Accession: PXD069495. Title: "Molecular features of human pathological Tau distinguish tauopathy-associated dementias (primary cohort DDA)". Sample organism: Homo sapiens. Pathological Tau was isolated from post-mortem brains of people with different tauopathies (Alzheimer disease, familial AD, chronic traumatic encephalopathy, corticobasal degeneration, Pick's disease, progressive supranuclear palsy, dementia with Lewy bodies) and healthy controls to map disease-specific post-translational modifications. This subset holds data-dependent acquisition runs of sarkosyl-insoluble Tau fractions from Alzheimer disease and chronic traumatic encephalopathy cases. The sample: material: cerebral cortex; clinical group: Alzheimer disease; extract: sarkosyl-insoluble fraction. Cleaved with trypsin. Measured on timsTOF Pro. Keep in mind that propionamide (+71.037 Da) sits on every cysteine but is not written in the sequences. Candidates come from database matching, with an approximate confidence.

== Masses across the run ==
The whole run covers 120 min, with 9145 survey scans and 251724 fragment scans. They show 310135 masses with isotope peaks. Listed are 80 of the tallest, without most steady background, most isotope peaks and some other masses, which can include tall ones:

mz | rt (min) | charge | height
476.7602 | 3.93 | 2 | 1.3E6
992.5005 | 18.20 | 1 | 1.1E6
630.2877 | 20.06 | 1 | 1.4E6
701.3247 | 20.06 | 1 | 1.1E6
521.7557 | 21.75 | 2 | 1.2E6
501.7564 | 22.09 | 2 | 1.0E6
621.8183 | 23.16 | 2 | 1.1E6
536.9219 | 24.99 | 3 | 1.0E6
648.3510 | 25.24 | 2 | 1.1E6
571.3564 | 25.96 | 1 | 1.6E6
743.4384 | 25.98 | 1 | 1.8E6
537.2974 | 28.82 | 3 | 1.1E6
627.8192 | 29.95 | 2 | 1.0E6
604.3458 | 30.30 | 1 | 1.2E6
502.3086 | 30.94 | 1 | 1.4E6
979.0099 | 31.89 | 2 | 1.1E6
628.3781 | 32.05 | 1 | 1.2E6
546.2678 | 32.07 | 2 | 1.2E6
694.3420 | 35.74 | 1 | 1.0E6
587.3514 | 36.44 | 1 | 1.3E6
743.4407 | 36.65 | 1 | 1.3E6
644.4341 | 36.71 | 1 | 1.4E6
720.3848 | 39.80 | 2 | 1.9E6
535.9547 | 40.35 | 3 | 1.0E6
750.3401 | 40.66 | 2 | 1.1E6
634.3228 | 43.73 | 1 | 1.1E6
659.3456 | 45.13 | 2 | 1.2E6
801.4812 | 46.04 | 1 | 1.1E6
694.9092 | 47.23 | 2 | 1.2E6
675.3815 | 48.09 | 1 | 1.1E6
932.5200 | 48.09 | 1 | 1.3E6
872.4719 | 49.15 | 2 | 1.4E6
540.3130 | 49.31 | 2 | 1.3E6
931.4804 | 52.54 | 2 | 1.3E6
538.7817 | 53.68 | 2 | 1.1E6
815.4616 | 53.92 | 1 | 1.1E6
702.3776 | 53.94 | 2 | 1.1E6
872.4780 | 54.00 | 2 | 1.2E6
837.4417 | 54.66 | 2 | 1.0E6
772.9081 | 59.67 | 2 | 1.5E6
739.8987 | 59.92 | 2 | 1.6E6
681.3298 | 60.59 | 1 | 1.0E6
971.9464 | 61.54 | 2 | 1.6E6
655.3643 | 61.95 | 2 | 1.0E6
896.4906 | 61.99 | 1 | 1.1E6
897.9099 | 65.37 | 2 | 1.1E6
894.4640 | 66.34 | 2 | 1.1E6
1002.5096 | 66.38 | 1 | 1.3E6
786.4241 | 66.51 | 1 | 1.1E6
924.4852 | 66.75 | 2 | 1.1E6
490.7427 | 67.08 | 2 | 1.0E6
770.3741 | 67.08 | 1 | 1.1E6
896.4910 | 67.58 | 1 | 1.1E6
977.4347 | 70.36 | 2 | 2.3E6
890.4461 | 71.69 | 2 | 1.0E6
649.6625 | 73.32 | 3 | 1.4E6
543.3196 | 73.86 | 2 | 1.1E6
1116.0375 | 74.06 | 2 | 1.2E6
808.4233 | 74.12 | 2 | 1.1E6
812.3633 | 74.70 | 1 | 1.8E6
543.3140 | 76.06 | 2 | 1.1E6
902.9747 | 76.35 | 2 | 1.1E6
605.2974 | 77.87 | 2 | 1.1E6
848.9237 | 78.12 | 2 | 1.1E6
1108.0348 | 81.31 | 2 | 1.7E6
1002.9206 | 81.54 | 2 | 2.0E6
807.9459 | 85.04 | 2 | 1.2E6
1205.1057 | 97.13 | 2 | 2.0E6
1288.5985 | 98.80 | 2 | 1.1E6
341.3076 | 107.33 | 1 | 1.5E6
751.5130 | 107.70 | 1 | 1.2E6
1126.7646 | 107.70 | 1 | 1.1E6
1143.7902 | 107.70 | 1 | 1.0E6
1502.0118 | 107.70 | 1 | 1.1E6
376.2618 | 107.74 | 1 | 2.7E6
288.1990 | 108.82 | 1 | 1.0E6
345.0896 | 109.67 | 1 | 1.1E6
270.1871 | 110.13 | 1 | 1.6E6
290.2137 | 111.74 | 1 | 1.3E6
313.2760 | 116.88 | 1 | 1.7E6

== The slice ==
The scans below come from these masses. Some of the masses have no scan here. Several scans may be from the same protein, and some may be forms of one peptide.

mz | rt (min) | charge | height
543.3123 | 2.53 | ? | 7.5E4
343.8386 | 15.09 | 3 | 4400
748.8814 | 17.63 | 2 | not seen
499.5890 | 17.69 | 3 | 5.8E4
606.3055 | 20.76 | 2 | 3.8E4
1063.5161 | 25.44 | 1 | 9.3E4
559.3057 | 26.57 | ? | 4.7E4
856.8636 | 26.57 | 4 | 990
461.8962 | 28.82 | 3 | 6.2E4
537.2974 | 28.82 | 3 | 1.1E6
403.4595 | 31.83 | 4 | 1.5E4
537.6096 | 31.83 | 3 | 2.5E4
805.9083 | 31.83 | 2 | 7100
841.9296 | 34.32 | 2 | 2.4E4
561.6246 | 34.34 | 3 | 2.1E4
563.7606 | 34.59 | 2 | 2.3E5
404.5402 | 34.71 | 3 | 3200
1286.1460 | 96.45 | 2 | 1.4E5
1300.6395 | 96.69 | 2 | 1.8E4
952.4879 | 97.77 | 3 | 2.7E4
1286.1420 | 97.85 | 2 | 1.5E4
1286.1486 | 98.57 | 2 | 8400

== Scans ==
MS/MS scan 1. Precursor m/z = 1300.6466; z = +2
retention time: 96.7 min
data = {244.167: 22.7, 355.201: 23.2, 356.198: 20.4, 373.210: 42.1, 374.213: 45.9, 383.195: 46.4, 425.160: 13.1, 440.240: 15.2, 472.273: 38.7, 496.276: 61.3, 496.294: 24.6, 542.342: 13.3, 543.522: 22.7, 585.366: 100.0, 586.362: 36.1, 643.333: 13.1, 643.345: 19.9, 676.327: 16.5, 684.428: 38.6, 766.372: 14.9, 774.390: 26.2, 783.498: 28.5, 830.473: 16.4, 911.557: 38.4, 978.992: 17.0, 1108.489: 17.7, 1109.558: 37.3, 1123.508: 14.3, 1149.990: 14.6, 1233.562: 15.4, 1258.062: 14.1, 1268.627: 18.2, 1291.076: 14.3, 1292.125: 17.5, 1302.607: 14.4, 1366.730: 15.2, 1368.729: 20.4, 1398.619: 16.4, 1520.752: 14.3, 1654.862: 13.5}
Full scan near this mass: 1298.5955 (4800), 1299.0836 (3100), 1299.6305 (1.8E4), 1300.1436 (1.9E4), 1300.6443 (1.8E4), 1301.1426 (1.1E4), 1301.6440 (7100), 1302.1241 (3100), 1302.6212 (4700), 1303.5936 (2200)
Peptide matches:
* LEQLFE[Methyl]M[Oxidation]ADQYQYQVVLVEPK - 15%
* LE[Methyl]QLFEM[Oxidation]ADQYQYQVVLVEPK - 15%
* LEQLFEM[Oxidation]AD[Methyl]QYQYQVVLVEPK - 10%
* other - 60%
Fragment ions for the leading candidate: 244.167 (y2), 355.201 (y3-H2O), 373.210 (y3), 472.273 (y4), 585.366 (y5), 684.428 (y6), 774.390 (b6), 783.498 (y7), 911.557 (y8), 1292.125 (parent-NH3(2+)), 1398.619 (b11)

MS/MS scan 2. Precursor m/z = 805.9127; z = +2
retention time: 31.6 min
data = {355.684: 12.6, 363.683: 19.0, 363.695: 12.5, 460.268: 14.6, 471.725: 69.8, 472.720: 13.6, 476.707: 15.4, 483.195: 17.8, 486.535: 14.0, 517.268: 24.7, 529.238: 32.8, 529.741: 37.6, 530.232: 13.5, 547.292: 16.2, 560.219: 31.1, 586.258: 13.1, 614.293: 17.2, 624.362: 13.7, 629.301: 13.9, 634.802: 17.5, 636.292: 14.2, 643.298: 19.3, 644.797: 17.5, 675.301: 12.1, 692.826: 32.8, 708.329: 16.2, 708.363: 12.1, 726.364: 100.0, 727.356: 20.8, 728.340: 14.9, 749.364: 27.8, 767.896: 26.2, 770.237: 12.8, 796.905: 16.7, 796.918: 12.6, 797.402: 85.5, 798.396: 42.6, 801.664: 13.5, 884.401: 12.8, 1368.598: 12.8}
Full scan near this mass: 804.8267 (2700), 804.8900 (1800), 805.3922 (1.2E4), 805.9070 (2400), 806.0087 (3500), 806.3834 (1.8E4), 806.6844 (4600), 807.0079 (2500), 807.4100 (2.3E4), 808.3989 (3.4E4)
Peptide matches:
* ILVLDDTN[Deamidated]HERER - 99%
Fragment ions: 460.268 (y3), 471.725 (y7(2+)), 529.238 (y8(2+)), 529.741 (y8(2+) isotope), 643.298 (y10(2+)), 692.826 (y11(2+)), 708.363 (y5-H2O), 726.364 (y5), 749.364 (y12(2+)), 796.905 (parent-H2O(2+)), 797.402 (parent-NH3(2+))

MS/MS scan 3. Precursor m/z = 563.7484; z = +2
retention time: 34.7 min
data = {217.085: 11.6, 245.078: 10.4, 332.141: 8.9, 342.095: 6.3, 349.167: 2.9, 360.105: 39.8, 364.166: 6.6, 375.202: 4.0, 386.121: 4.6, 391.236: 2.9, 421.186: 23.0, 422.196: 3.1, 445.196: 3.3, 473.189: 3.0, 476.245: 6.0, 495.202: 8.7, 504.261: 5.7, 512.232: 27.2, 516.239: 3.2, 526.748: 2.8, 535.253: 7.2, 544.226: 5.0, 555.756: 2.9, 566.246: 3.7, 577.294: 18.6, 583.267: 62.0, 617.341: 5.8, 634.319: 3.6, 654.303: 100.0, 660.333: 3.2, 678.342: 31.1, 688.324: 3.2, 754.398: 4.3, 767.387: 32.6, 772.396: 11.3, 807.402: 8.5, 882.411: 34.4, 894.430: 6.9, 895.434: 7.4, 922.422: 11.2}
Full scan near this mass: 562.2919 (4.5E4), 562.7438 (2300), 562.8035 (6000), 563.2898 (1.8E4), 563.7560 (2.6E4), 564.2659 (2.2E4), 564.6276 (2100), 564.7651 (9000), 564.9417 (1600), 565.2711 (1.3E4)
Peptide matches:
* DEDLAAYCR - 99%
Fragment ions: 217.085 (a2), 245.078 (b2), 332.141 (y2-NH3), 342.095 (b3-H2O), 349.167 (y2), 360.105 (b3), 445.196 (a4), 473.189 (b4), 495.202 (y3-NH3), 512.232 (y3), 544.226 (b5), 566.246 (y4-NH3), 583.267 (y4), 654.303 (y5), 767.387 (y6), 882.411 (y7)

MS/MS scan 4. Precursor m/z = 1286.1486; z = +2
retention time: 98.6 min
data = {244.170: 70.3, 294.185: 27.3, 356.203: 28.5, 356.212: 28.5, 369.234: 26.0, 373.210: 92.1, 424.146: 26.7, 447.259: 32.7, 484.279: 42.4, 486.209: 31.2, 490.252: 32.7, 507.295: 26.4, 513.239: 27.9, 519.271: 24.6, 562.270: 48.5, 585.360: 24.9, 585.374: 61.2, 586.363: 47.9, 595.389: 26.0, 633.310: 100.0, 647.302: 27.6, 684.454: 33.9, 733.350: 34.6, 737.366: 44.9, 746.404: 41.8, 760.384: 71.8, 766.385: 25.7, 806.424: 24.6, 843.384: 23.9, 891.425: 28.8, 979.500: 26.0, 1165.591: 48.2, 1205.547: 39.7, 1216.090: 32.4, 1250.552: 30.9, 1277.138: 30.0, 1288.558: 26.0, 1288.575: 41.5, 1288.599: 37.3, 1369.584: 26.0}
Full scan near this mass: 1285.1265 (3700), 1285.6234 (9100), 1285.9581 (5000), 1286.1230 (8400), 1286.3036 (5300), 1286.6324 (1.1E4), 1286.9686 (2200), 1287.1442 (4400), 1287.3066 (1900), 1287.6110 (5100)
Peptide matches:
* LEQLFEMADQYQYQVVLVEPK with an M+1 precursor - 45%
* other - 55%
Fragment ions: 244.170 (y2), 373.210 (y3), 484.279 (b4), 585.360 (y5), 586.363 (y5 isotope), 760.384 (b6), 891.425 (b7), 1205.547 (b10), 1277.138 (parent-NH3(2+))

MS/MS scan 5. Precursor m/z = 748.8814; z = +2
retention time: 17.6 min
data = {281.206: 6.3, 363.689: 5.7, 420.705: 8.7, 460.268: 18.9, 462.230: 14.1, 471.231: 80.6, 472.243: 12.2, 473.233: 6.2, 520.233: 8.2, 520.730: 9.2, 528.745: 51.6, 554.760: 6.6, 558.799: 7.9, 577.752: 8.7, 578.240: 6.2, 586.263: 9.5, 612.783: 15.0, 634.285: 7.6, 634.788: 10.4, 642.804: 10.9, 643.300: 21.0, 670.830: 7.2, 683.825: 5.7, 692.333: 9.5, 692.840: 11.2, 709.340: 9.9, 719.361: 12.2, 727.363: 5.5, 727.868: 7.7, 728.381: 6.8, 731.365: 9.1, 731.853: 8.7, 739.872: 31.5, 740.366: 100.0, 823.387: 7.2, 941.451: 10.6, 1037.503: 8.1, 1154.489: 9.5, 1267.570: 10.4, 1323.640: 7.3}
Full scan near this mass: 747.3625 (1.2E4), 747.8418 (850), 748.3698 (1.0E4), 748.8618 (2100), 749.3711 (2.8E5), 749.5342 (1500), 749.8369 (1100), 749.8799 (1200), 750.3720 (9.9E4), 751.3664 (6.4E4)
Compared with scan 2, the neutral mass is about 114.06 Da lighter. The peaks in common include scan 2's y3. Moved by the same mass, divided by the ion's charge: scan 2's y10(2+) to 586.263 (y9(2+) here), y12(2+) to 692.333 (y11(2+) here).
Peptide matches:
* LVLDDTNHERER - 99%
Fragment ions: 420.705 (y6(2+)), 460.268 (y3), 462.230 (y7-H2O(2+)), 471.231 (y7(2+)), 520.233 (y8-NH3(2+)), 520.730 (y8-NH3(2+) isotope), 528.745 (y8(2+)), 577.752 (y9-NH3(2+)), 586.263 (y9(2+)), 634.285 (y10-NH3(2+)), 634.788 (y10-NH3(2+) isotope), 642.804 (y10(2+)), 683.825 (y11-NH3(2+)), 692.333 (y11(2+)), 692.840 (y11(2+) isotope), 709.340 (y5-NH3), 739.872 (parent-H2O(2+)), 740.366 (parent-NH3(2+)), 823.387 (y6-NH3), 941.451 (y7), 1037.503 (b9), 1154.489 (y9-NH3), 1267.570 (y10-NH3)

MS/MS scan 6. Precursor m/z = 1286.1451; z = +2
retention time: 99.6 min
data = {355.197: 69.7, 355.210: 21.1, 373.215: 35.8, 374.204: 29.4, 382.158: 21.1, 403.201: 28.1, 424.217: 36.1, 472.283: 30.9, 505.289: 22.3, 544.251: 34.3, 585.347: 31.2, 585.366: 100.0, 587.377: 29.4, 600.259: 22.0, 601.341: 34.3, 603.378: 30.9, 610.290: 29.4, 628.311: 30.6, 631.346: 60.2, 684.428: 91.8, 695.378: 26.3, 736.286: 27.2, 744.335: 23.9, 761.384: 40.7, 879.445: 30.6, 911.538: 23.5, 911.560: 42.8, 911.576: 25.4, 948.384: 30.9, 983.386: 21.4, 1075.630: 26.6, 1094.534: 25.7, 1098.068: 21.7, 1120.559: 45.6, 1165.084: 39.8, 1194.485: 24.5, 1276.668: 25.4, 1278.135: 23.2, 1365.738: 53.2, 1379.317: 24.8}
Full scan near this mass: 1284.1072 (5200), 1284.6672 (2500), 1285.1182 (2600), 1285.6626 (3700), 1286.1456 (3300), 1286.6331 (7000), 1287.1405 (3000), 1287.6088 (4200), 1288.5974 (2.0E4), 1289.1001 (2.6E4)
Peptide matches:
* LEQ[Deamidated]LFEMADQYQYQVVLVEPK - 35%
* LEQLFEMADQ[Deamidated]YQYQVVLVEPK - 25%
* LEQLFEMADQYQYQVVLVEPK with an M+1 precursor - 15%
* other - 25%
Fragment ions for the leading candidate: 355.197 (y3-H2O), 373.215 (y3), 472.283 (y4), 585.366 (y5), 684.428 (y6), 744.335 (b6-NH3), 761.384 (b6), 911.560 (y8), 1165.084 (y19(2+)), 1365.738 (y11)

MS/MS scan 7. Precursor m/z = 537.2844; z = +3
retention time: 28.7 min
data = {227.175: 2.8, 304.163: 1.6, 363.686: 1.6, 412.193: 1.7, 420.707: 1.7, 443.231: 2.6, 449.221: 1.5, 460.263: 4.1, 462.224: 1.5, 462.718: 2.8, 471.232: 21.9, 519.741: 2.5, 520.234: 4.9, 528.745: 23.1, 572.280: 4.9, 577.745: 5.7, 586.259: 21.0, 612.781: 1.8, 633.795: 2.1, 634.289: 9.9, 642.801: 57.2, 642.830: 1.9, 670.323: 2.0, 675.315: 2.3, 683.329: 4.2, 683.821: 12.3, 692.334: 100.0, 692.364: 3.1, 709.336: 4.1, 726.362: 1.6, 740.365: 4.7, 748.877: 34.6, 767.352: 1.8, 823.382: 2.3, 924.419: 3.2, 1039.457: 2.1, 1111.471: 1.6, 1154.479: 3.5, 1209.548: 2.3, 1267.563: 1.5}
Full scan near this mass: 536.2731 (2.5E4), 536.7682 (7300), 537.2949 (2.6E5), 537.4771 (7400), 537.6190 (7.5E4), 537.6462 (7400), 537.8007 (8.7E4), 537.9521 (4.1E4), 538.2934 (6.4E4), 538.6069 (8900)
Against scan 2, the neutral mass is about 0.98 Da lighter. Recurring here: scan 2's y3 and y5. Moved by the same mass, divided by the ion's charge: that scan's y7(2+) to 471.232, y8(2+) to 528.745, y10(2+) to 642.801, y11(2+) to 692.334, y12(2+) to 748.877.
Peptide matches:
* ILVLDDTNHERER - 99%
Fragment ions: 227.175 (b2), 304.163 (y2), 363.686 (y5(2+)), 412.193 (y6-NH3(2+)), 420.707 (y6(2+)), 460.263 (y3), 462.224 (y7-H2O(2+)), 462.718 (y7-NH3(2+)), 471.232 (y7(2+)), 519.741 (y8-H2O(2+)), 520.234 (y8-NH3(2+)), 528.745 (y8(2+)), 572.280 (y4-NH3), 577.745 (y9-NH3(2+)), 586.259 (y9(2+)), 633.795 (y10-H2O(2+)), 634.289 (y10-NH3(2+)), 642.801 (y10(2+)), 683.329 (y11-H2O(2+)), 683.821 (y11-NH3(2+)), 692.334 (y11(2+)), 709.336 (y5-NH3), 726.362 (y5), 740.365 (y12-NH3(2+)), 748.877 (y12(2+)), 823.382 (y6-NH3), 1039.457 (y8-NH3), 1154.479 (y9-NH3), 1267.563 (y10-NH3)

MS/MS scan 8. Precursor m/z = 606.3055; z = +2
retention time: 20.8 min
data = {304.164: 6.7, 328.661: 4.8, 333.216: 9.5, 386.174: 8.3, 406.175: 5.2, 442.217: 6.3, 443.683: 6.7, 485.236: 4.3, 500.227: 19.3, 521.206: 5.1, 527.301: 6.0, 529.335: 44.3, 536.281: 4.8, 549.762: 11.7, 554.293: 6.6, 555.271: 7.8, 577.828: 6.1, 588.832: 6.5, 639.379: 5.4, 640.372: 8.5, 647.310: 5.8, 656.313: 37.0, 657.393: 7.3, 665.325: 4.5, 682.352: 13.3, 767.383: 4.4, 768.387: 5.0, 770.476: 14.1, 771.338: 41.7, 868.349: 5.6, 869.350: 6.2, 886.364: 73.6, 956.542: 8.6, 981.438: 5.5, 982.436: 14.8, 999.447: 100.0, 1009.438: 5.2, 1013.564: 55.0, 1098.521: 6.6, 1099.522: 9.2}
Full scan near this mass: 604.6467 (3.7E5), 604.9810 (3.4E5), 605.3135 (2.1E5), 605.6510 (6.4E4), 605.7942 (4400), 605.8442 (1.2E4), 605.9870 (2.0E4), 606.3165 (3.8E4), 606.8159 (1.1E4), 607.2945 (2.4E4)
Relative to scan 5, the neutral mass is about 285.15 Da lighter. Shifted by that mass, divided by the ion's charge: scan 5's y7 to 656.313 (y5 here), y7(2+) to 328.661 (y5(2+) here), y8(2+) to 386.174 (y6(2+) here), y9(2+) to 443.683 (y7(2+) here), y10(2+) to 500.227 (y8(2+) here).
Peptide matches:
* LVLDDTNHER - 99%
Fragment ions: 304.164 (y2), 328.661 (y5(2+)), 386.174 (y6(2+)), 443.683 (y7(2+)), 500.227 (y8(2+)), 549.762 (y9(2+)), 555.271 (y4), 656.313 (y5), 771.338 (y6), 868.349 (y7-H2O), 869.350 (y7-NH3), 886.364 (y7), 981.438 (y8-H2O), 982.436 (y8-NH3), 999.447 (y8), 1098.521 (y9)

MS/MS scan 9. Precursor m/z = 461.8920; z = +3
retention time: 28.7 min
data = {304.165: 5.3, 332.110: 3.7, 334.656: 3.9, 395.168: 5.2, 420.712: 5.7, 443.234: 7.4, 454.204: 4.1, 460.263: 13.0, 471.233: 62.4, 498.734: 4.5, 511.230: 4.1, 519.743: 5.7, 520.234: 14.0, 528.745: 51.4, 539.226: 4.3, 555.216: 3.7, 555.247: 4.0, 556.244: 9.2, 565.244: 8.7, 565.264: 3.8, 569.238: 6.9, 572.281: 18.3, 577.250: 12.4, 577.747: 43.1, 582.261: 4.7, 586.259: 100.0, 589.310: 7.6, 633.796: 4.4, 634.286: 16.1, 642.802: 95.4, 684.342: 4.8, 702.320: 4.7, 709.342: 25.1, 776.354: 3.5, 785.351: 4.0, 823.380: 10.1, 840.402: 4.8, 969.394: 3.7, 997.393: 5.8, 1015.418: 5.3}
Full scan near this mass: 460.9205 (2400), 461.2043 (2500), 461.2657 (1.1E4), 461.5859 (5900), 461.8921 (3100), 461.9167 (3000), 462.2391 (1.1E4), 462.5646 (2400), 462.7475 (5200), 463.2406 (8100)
Against scan 5, the neutral mass is about 113.09 Da lighter. Shared peaks include scan 5's y3, y6(2+), y7(2+), y8(2+), y9(2+) and y10(2+).
Peptide matches:
* VLDDTNHERER - 99%
Fragment ions: 304.165 (y2), 332.110 (internal DDT), 420.712 (y6(2+)), 443.234 (y3-NH3), 460.263 (y3), 471.233 (y7(2+)), 519.743 (y8-H2O(2+)), 520.234 (y8-NH3(2+)), 528.745 (y8(2+)), 572.281 (y4-NH3), 577.250 (y9-H2O(2+)), 577.747 (y9-NH3(2+)), 586.259 (y9(2+)), 589.310 (y4), 633.796 (y10-H2O(2+)), 634.286 (y10-NH3(2+)), 642.802 (y10(2+)), 709.342 (y5-NH3), 823.380 (y6-NH3), 840.402 (y6)

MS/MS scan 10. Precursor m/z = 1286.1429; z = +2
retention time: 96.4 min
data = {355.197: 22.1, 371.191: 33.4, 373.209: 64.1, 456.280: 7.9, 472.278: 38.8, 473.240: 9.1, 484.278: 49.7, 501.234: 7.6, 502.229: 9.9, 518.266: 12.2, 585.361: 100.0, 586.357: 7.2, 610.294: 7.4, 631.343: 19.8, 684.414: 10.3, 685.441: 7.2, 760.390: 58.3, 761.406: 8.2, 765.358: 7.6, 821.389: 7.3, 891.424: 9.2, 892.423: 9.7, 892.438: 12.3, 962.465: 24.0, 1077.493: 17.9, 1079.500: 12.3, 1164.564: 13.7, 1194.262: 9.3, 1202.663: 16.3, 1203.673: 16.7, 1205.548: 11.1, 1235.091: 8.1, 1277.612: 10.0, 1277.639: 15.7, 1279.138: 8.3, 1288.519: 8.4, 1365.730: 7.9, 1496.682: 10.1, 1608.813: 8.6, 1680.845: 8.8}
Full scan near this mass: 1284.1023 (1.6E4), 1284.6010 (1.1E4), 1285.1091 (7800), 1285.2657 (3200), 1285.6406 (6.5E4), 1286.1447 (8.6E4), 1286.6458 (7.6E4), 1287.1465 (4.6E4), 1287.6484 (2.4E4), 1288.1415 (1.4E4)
Peptide matches:
* LEQLFEMADQYQYQVVLVEPK with an M+1 precursor - 65%
* LEQLFEMADQYQYQ[Deamidated]VVLVEPK - 15%
* other - 20%
Fragment ions for the leading candidate: 355.197 (y3-H2O), 371.191 (b3), 373.209 (y3), 456.280 (a4), 472.278 (y4), 484.278 (b4), 585.361 (y5), 631.343 (b5), 760.390 (b6), 891.424 (b7), 892.423 (b7 isotope), 962.465 (b8), 1077.493 (b9), 1164.564 (y19(2+)), 1202.663 (y10), 1203.673 (y10 isotope), 1205.548 (b10), 1365.730 (y11), 1496.682 (b12), 1608.813 (y13)

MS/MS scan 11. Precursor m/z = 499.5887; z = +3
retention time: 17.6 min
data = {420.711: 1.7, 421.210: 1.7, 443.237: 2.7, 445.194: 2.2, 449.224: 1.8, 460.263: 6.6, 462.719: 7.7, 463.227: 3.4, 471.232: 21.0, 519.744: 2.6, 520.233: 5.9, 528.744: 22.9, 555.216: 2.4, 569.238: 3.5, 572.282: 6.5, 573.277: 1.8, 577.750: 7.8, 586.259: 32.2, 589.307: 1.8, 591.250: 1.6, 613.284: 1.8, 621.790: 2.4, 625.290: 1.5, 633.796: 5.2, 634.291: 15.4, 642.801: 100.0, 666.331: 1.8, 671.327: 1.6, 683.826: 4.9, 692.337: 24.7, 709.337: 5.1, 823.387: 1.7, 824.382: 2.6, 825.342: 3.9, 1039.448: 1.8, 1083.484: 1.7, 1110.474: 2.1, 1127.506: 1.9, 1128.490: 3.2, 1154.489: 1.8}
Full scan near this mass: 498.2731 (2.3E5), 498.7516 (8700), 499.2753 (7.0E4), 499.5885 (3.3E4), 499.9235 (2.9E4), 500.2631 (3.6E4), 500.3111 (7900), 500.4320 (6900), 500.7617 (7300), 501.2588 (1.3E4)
Same neutral mass as scan 5, at another charge and at about the same time. The peaks in common include that scan's y3, y6(2+), y7(2+), y8(2+), y9(2+), y10(2+) and y11(2+).
Peptide matches:
* LVLDDTNHERER - 99%
Fragment ions: 420.711 (y6(2+)), 421.210 (y6(2+) isotope), 443.237 (y3-NH3), 445.194 (internal LDDT), 460.263 (y3), 462.719 (y7-NH3(2+)), 471.232 (y7(2+)), 519.744 (y8-H2O(2+)), 520.233 (y8-NH3(2+)), 528.744 (y8(2+)), 572.282 (y4-NH3), 577.750 (y9-NH3(2+)), 586.259 (y9(2+)), 589.307 (y4), 633.796 (y10-H2O(2+)), 634.291 (y10-NH3(2+)), 642.801 (y10(2+)), 683.826 (y11-NH3(2+)), 692.337 (y11(2+)), 709.337 (y5-NH3), 823.387 (y6-NH3), 1039.448 (y8-NH3), 1154.489 (y9-NH3)

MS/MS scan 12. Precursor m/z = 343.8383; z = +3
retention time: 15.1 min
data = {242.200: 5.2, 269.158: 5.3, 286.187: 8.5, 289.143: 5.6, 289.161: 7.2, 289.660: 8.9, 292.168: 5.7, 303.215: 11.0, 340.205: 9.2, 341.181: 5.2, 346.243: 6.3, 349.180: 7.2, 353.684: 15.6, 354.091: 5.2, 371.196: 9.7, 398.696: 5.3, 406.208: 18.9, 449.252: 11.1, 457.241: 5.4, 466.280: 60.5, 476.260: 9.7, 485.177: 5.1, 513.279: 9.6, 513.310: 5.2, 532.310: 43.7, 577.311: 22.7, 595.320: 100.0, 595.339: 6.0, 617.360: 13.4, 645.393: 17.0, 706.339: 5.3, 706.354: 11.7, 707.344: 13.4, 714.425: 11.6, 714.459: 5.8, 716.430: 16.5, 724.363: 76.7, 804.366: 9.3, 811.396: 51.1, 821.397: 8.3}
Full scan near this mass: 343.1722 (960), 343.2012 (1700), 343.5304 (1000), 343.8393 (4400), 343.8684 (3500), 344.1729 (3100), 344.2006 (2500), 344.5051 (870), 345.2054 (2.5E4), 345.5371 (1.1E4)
Peptide matches:
* AFSEEYKR - 99%
Fragment ions: 286.187 (y2-NH3), 289.161 (y4-H2O(2+)), 292.168 (internal YK), 303.215 (y2), 353.684 (y5-H2O(2+)), 449.252 (y3-NH3), 466.280 (y3), 577.311 (y4-H2O), 595.320 (y4), 706.354 (y5-H2O), 707.344 (y5-NH3), 724.363 (y5), 811.396 (y6)

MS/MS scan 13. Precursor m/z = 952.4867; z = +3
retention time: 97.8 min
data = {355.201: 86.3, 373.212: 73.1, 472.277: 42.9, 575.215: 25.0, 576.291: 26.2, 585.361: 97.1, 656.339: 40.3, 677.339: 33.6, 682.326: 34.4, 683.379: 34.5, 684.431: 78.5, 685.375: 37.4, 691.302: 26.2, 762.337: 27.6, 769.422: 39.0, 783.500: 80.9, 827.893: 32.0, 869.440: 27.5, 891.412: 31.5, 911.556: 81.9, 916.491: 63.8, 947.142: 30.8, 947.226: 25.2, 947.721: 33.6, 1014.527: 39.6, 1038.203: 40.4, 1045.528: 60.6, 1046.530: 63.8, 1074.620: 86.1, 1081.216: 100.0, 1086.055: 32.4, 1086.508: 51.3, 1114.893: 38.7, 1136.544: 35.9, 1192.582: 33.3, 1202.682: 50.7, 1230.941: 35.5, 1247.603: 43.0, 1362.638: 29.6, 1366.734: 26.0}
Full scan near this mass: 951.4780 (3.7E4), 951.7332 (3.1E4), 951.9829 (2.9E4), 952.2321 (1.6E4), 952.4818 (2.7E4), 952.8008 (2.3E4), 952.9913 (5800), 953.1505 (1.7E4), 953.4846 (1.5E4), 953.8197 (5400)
Peptide matches:
* ERLEQLFEMADQYQYQVVLVEPK - 99%
Fragment ions: 355.201 (y3-H2O), 373.212 (y3), 472.277 (y4), 585.361 (y5), 656.339 (b5), 683.379 (y11(2+)), 684.431 (y6), 769.422 (b6), 783.500 (y7), 891.412 (b14(2+)), 911.556 (y8), 916.491 (b7), 1045.528 (b8), 1046.530 (b8 isotope), 1074.620 (y9), 1086.508 (b17(2+)), 1192.582 (b19(2+)), 1202.682 (y10), 1247.603 (b10), 1362.638 (b11)

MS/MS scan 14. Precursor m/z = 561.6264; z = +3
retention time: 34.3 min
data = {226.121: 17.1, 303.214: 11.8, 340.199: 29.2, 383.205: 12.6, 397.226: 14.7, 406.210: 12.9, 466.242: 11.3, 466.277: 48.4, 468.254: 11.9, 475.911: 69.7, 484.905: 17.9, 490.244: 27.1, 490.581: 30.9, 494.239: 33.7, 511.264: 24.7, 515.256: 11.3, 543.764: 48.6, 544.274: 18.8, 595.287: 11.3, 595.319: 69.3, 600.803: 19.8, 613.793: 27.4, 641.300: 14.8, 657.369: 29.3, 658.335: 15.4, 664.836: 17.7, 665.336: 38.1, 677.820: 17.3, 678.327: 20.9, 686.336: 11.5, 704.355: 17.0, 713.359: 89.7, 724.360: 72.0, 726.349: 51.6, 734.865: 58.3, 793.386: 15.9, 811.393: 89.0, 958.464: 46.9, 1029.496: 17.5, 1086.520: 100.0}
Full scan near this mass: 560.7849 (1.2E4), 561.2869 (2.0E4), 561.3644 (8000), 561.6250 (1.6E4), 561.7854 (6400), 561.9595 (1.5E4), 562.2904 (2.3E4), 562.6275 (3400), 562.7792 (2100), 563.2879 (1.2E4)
Against scan 12, the neutral mass is about 653.36 Da heavier. Recurring here: scan 12's y2, y3, y4, y5 and y6.
Peptide matches:
* ITPGAR[Deamidated]GAFSEEYKR - 90%
Fragment ions: 303.214 (y2), 383.205 (internal PGAR[Deamidated]), 466.277 (y3), 490.244 (y13(3+)), 490.581 (y13(3+) isotope), 511.264 (internal PGAR[Deamidated]GA), 515.256 (y8(2+)), 543.764 (y9(2+)), 595.319 (y4), 613.793 (y10-NH3(2+)), 677.820 (y12-NH3(2+)), 678.327 (y12-NH3(2+) isotope), 686.336 (y12(2+)), 724.360 (y5), 726.349 (y13-NH3(2+)), 734.865 (y13(2+)), 793.386 (y6-H2O), 811.393 (y6), 958.464 (y7), 1029.496 (y8), 1086.520 (y9)

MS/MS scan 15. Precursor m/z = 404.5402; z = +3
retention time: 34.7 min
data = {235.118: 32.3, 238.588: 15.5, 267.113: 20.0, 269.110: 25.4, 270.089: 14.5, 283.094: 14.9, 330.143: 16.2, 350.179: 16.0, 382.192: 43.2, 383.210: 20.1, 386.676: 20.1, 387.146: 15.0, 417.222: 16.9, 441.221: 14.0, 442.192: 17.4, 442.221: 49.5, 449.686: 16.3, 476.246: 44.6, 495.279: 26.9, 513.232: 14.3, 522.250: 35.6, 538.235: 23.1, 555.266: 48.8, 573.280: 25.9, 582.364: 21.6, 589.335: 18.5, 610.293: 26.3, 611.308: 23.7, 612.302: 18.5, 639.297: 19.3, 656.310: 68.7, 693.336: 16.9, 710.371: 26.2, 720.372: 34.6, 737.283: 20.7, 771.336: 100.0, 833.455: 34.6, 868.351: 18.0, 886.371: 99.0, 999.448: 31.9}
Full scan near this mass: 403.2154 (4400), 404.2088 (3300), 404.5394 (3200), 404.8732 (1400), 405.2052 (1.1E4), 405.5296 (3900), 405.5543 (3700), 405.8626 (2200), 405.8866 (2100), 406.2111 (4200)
Same neutral mass as scan 8, at another charge, but 14 min later. Shared peaks include scan 8's y4, y5, y6, y7 and y8.
Peptide matches:
* LVLDDTNHER - 99%
Fragment ions: 441.221 (y3), 538.235 (y4-NH3), 555.266 (y4), 656.310 (y5), 771.336 (y6), 868.351 (y7-H2O), 886.371 (y7), 999.448 (y8)

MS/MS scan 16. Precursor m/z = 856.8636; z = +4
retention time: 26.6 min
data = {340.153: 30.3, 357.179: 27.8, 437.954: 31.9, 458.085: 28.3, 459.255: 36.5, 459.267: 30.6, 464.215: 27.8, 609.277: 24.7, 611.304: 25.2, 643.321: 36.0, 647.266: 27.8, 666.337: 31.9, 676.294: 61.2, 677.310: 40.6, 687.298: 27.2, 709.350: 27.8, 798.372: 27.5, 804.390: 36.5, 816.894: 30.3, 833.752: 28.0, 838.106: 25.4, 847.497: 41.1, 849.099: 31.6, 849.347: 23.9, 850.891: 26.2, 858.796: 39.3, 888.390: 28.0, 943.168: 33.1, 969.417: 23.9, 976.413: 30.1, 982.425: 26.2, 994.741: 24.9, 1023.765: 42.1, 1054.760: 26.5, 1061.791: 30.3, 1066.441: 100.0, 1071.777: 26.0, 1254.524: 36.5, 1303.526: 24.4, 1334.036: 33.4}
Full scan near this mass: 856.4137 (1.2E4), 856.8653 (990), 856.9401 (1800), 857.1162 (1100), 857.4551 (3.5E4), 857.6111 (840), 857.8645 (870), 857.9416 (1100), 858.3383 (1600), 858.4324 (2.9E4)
Peptide matches:
* NLESEGKPEDEGSTEDEGKSDEEEKPDMEGK - 60%
* other - 40%
Fragment ions: 340.153 (b3-NH3), 357.179 (b3), 464.215 (y4), 676.294 (y6), 804.390 (y7), 976.413 (y17(2+)), 1066.441 (y29(3+)), 1334.036 (y24(2+))

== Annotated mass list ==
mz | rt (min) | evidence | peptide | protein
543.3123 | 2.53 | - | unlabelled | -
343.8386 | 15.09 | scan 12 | AFSEEYKR | CNP
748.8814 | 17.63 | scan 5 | LVLDDTNHERER | CNP
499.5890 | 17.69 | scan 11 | LVLDDTNHERER | CNP
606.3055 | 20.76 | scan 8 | LVLDDTNHER | CNP
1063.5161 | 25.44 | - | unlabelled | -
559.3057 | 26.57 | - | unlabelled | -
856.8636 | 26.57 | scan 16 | NLESEGKPEDEGSTEDEGKSDEEEKPDMEGK (uncertain) | TCEAL5, if the peptide is right
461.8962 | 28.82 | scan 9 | VLDDTNHERER | CNP
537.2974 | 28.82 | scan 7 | ILVLDDTNHERER | CNP
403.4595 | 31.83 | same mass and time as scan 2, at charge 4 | ILVLDDTN[Deamidated]HERER | CNP
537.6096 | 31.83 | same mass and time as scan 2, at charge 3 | ILVLDDTN[Deamidated]HERER | CNP
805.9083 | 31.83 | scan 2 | ILVLDDTN[Deamidated]HERER | CNP
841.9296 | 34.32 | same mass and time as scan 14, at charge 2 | ITPGAR[Deamidated]GAFSEEYKR | CNP
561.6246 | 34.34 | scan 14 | ITPGAR[Deamidated]GAFSEEYKR | CNP
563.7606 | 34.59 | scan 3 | DEDLAAYCR | CNP
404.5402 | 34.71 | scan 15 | LVLDDTNHER | CNP
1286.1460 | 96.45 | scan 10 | LEQLFEMADQYQYQVVLVEPK with an M+1 precursor (uncertain) | CNP
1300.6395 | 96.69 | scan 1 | LEQLFE[Methyl]M[Oxidation]ADQYQYQVVLVEPK (only a guess) | CNP, if the peptide is right
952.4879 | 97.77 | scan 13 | ERLEQLFEMADQYQYQVVLVEPK | CNP
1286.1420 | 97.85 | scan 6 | LEQ[Deamidated]LFEMADQYQYQVVLVEPK (only a guess) | CNP, if the peptide is right
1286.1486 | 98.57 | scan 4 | LEQLFEMADQYQYQVVLVEPK with an M+1 precursor (only a guess) | CNP, if the peptide is right

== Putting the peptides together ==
- Scans 2, 3, 5, 7, 8, 9, 10, 11, 12, 13, 14 and 15: 9 peptides of 2',3'-cyclic-nucleotide 3'-phosphodiesterase (CNP, P09543). These scans cover residues 88-102, 104-112 and 118-151 of its 421 residues. Scans 1, 4 and 6 may belong here too.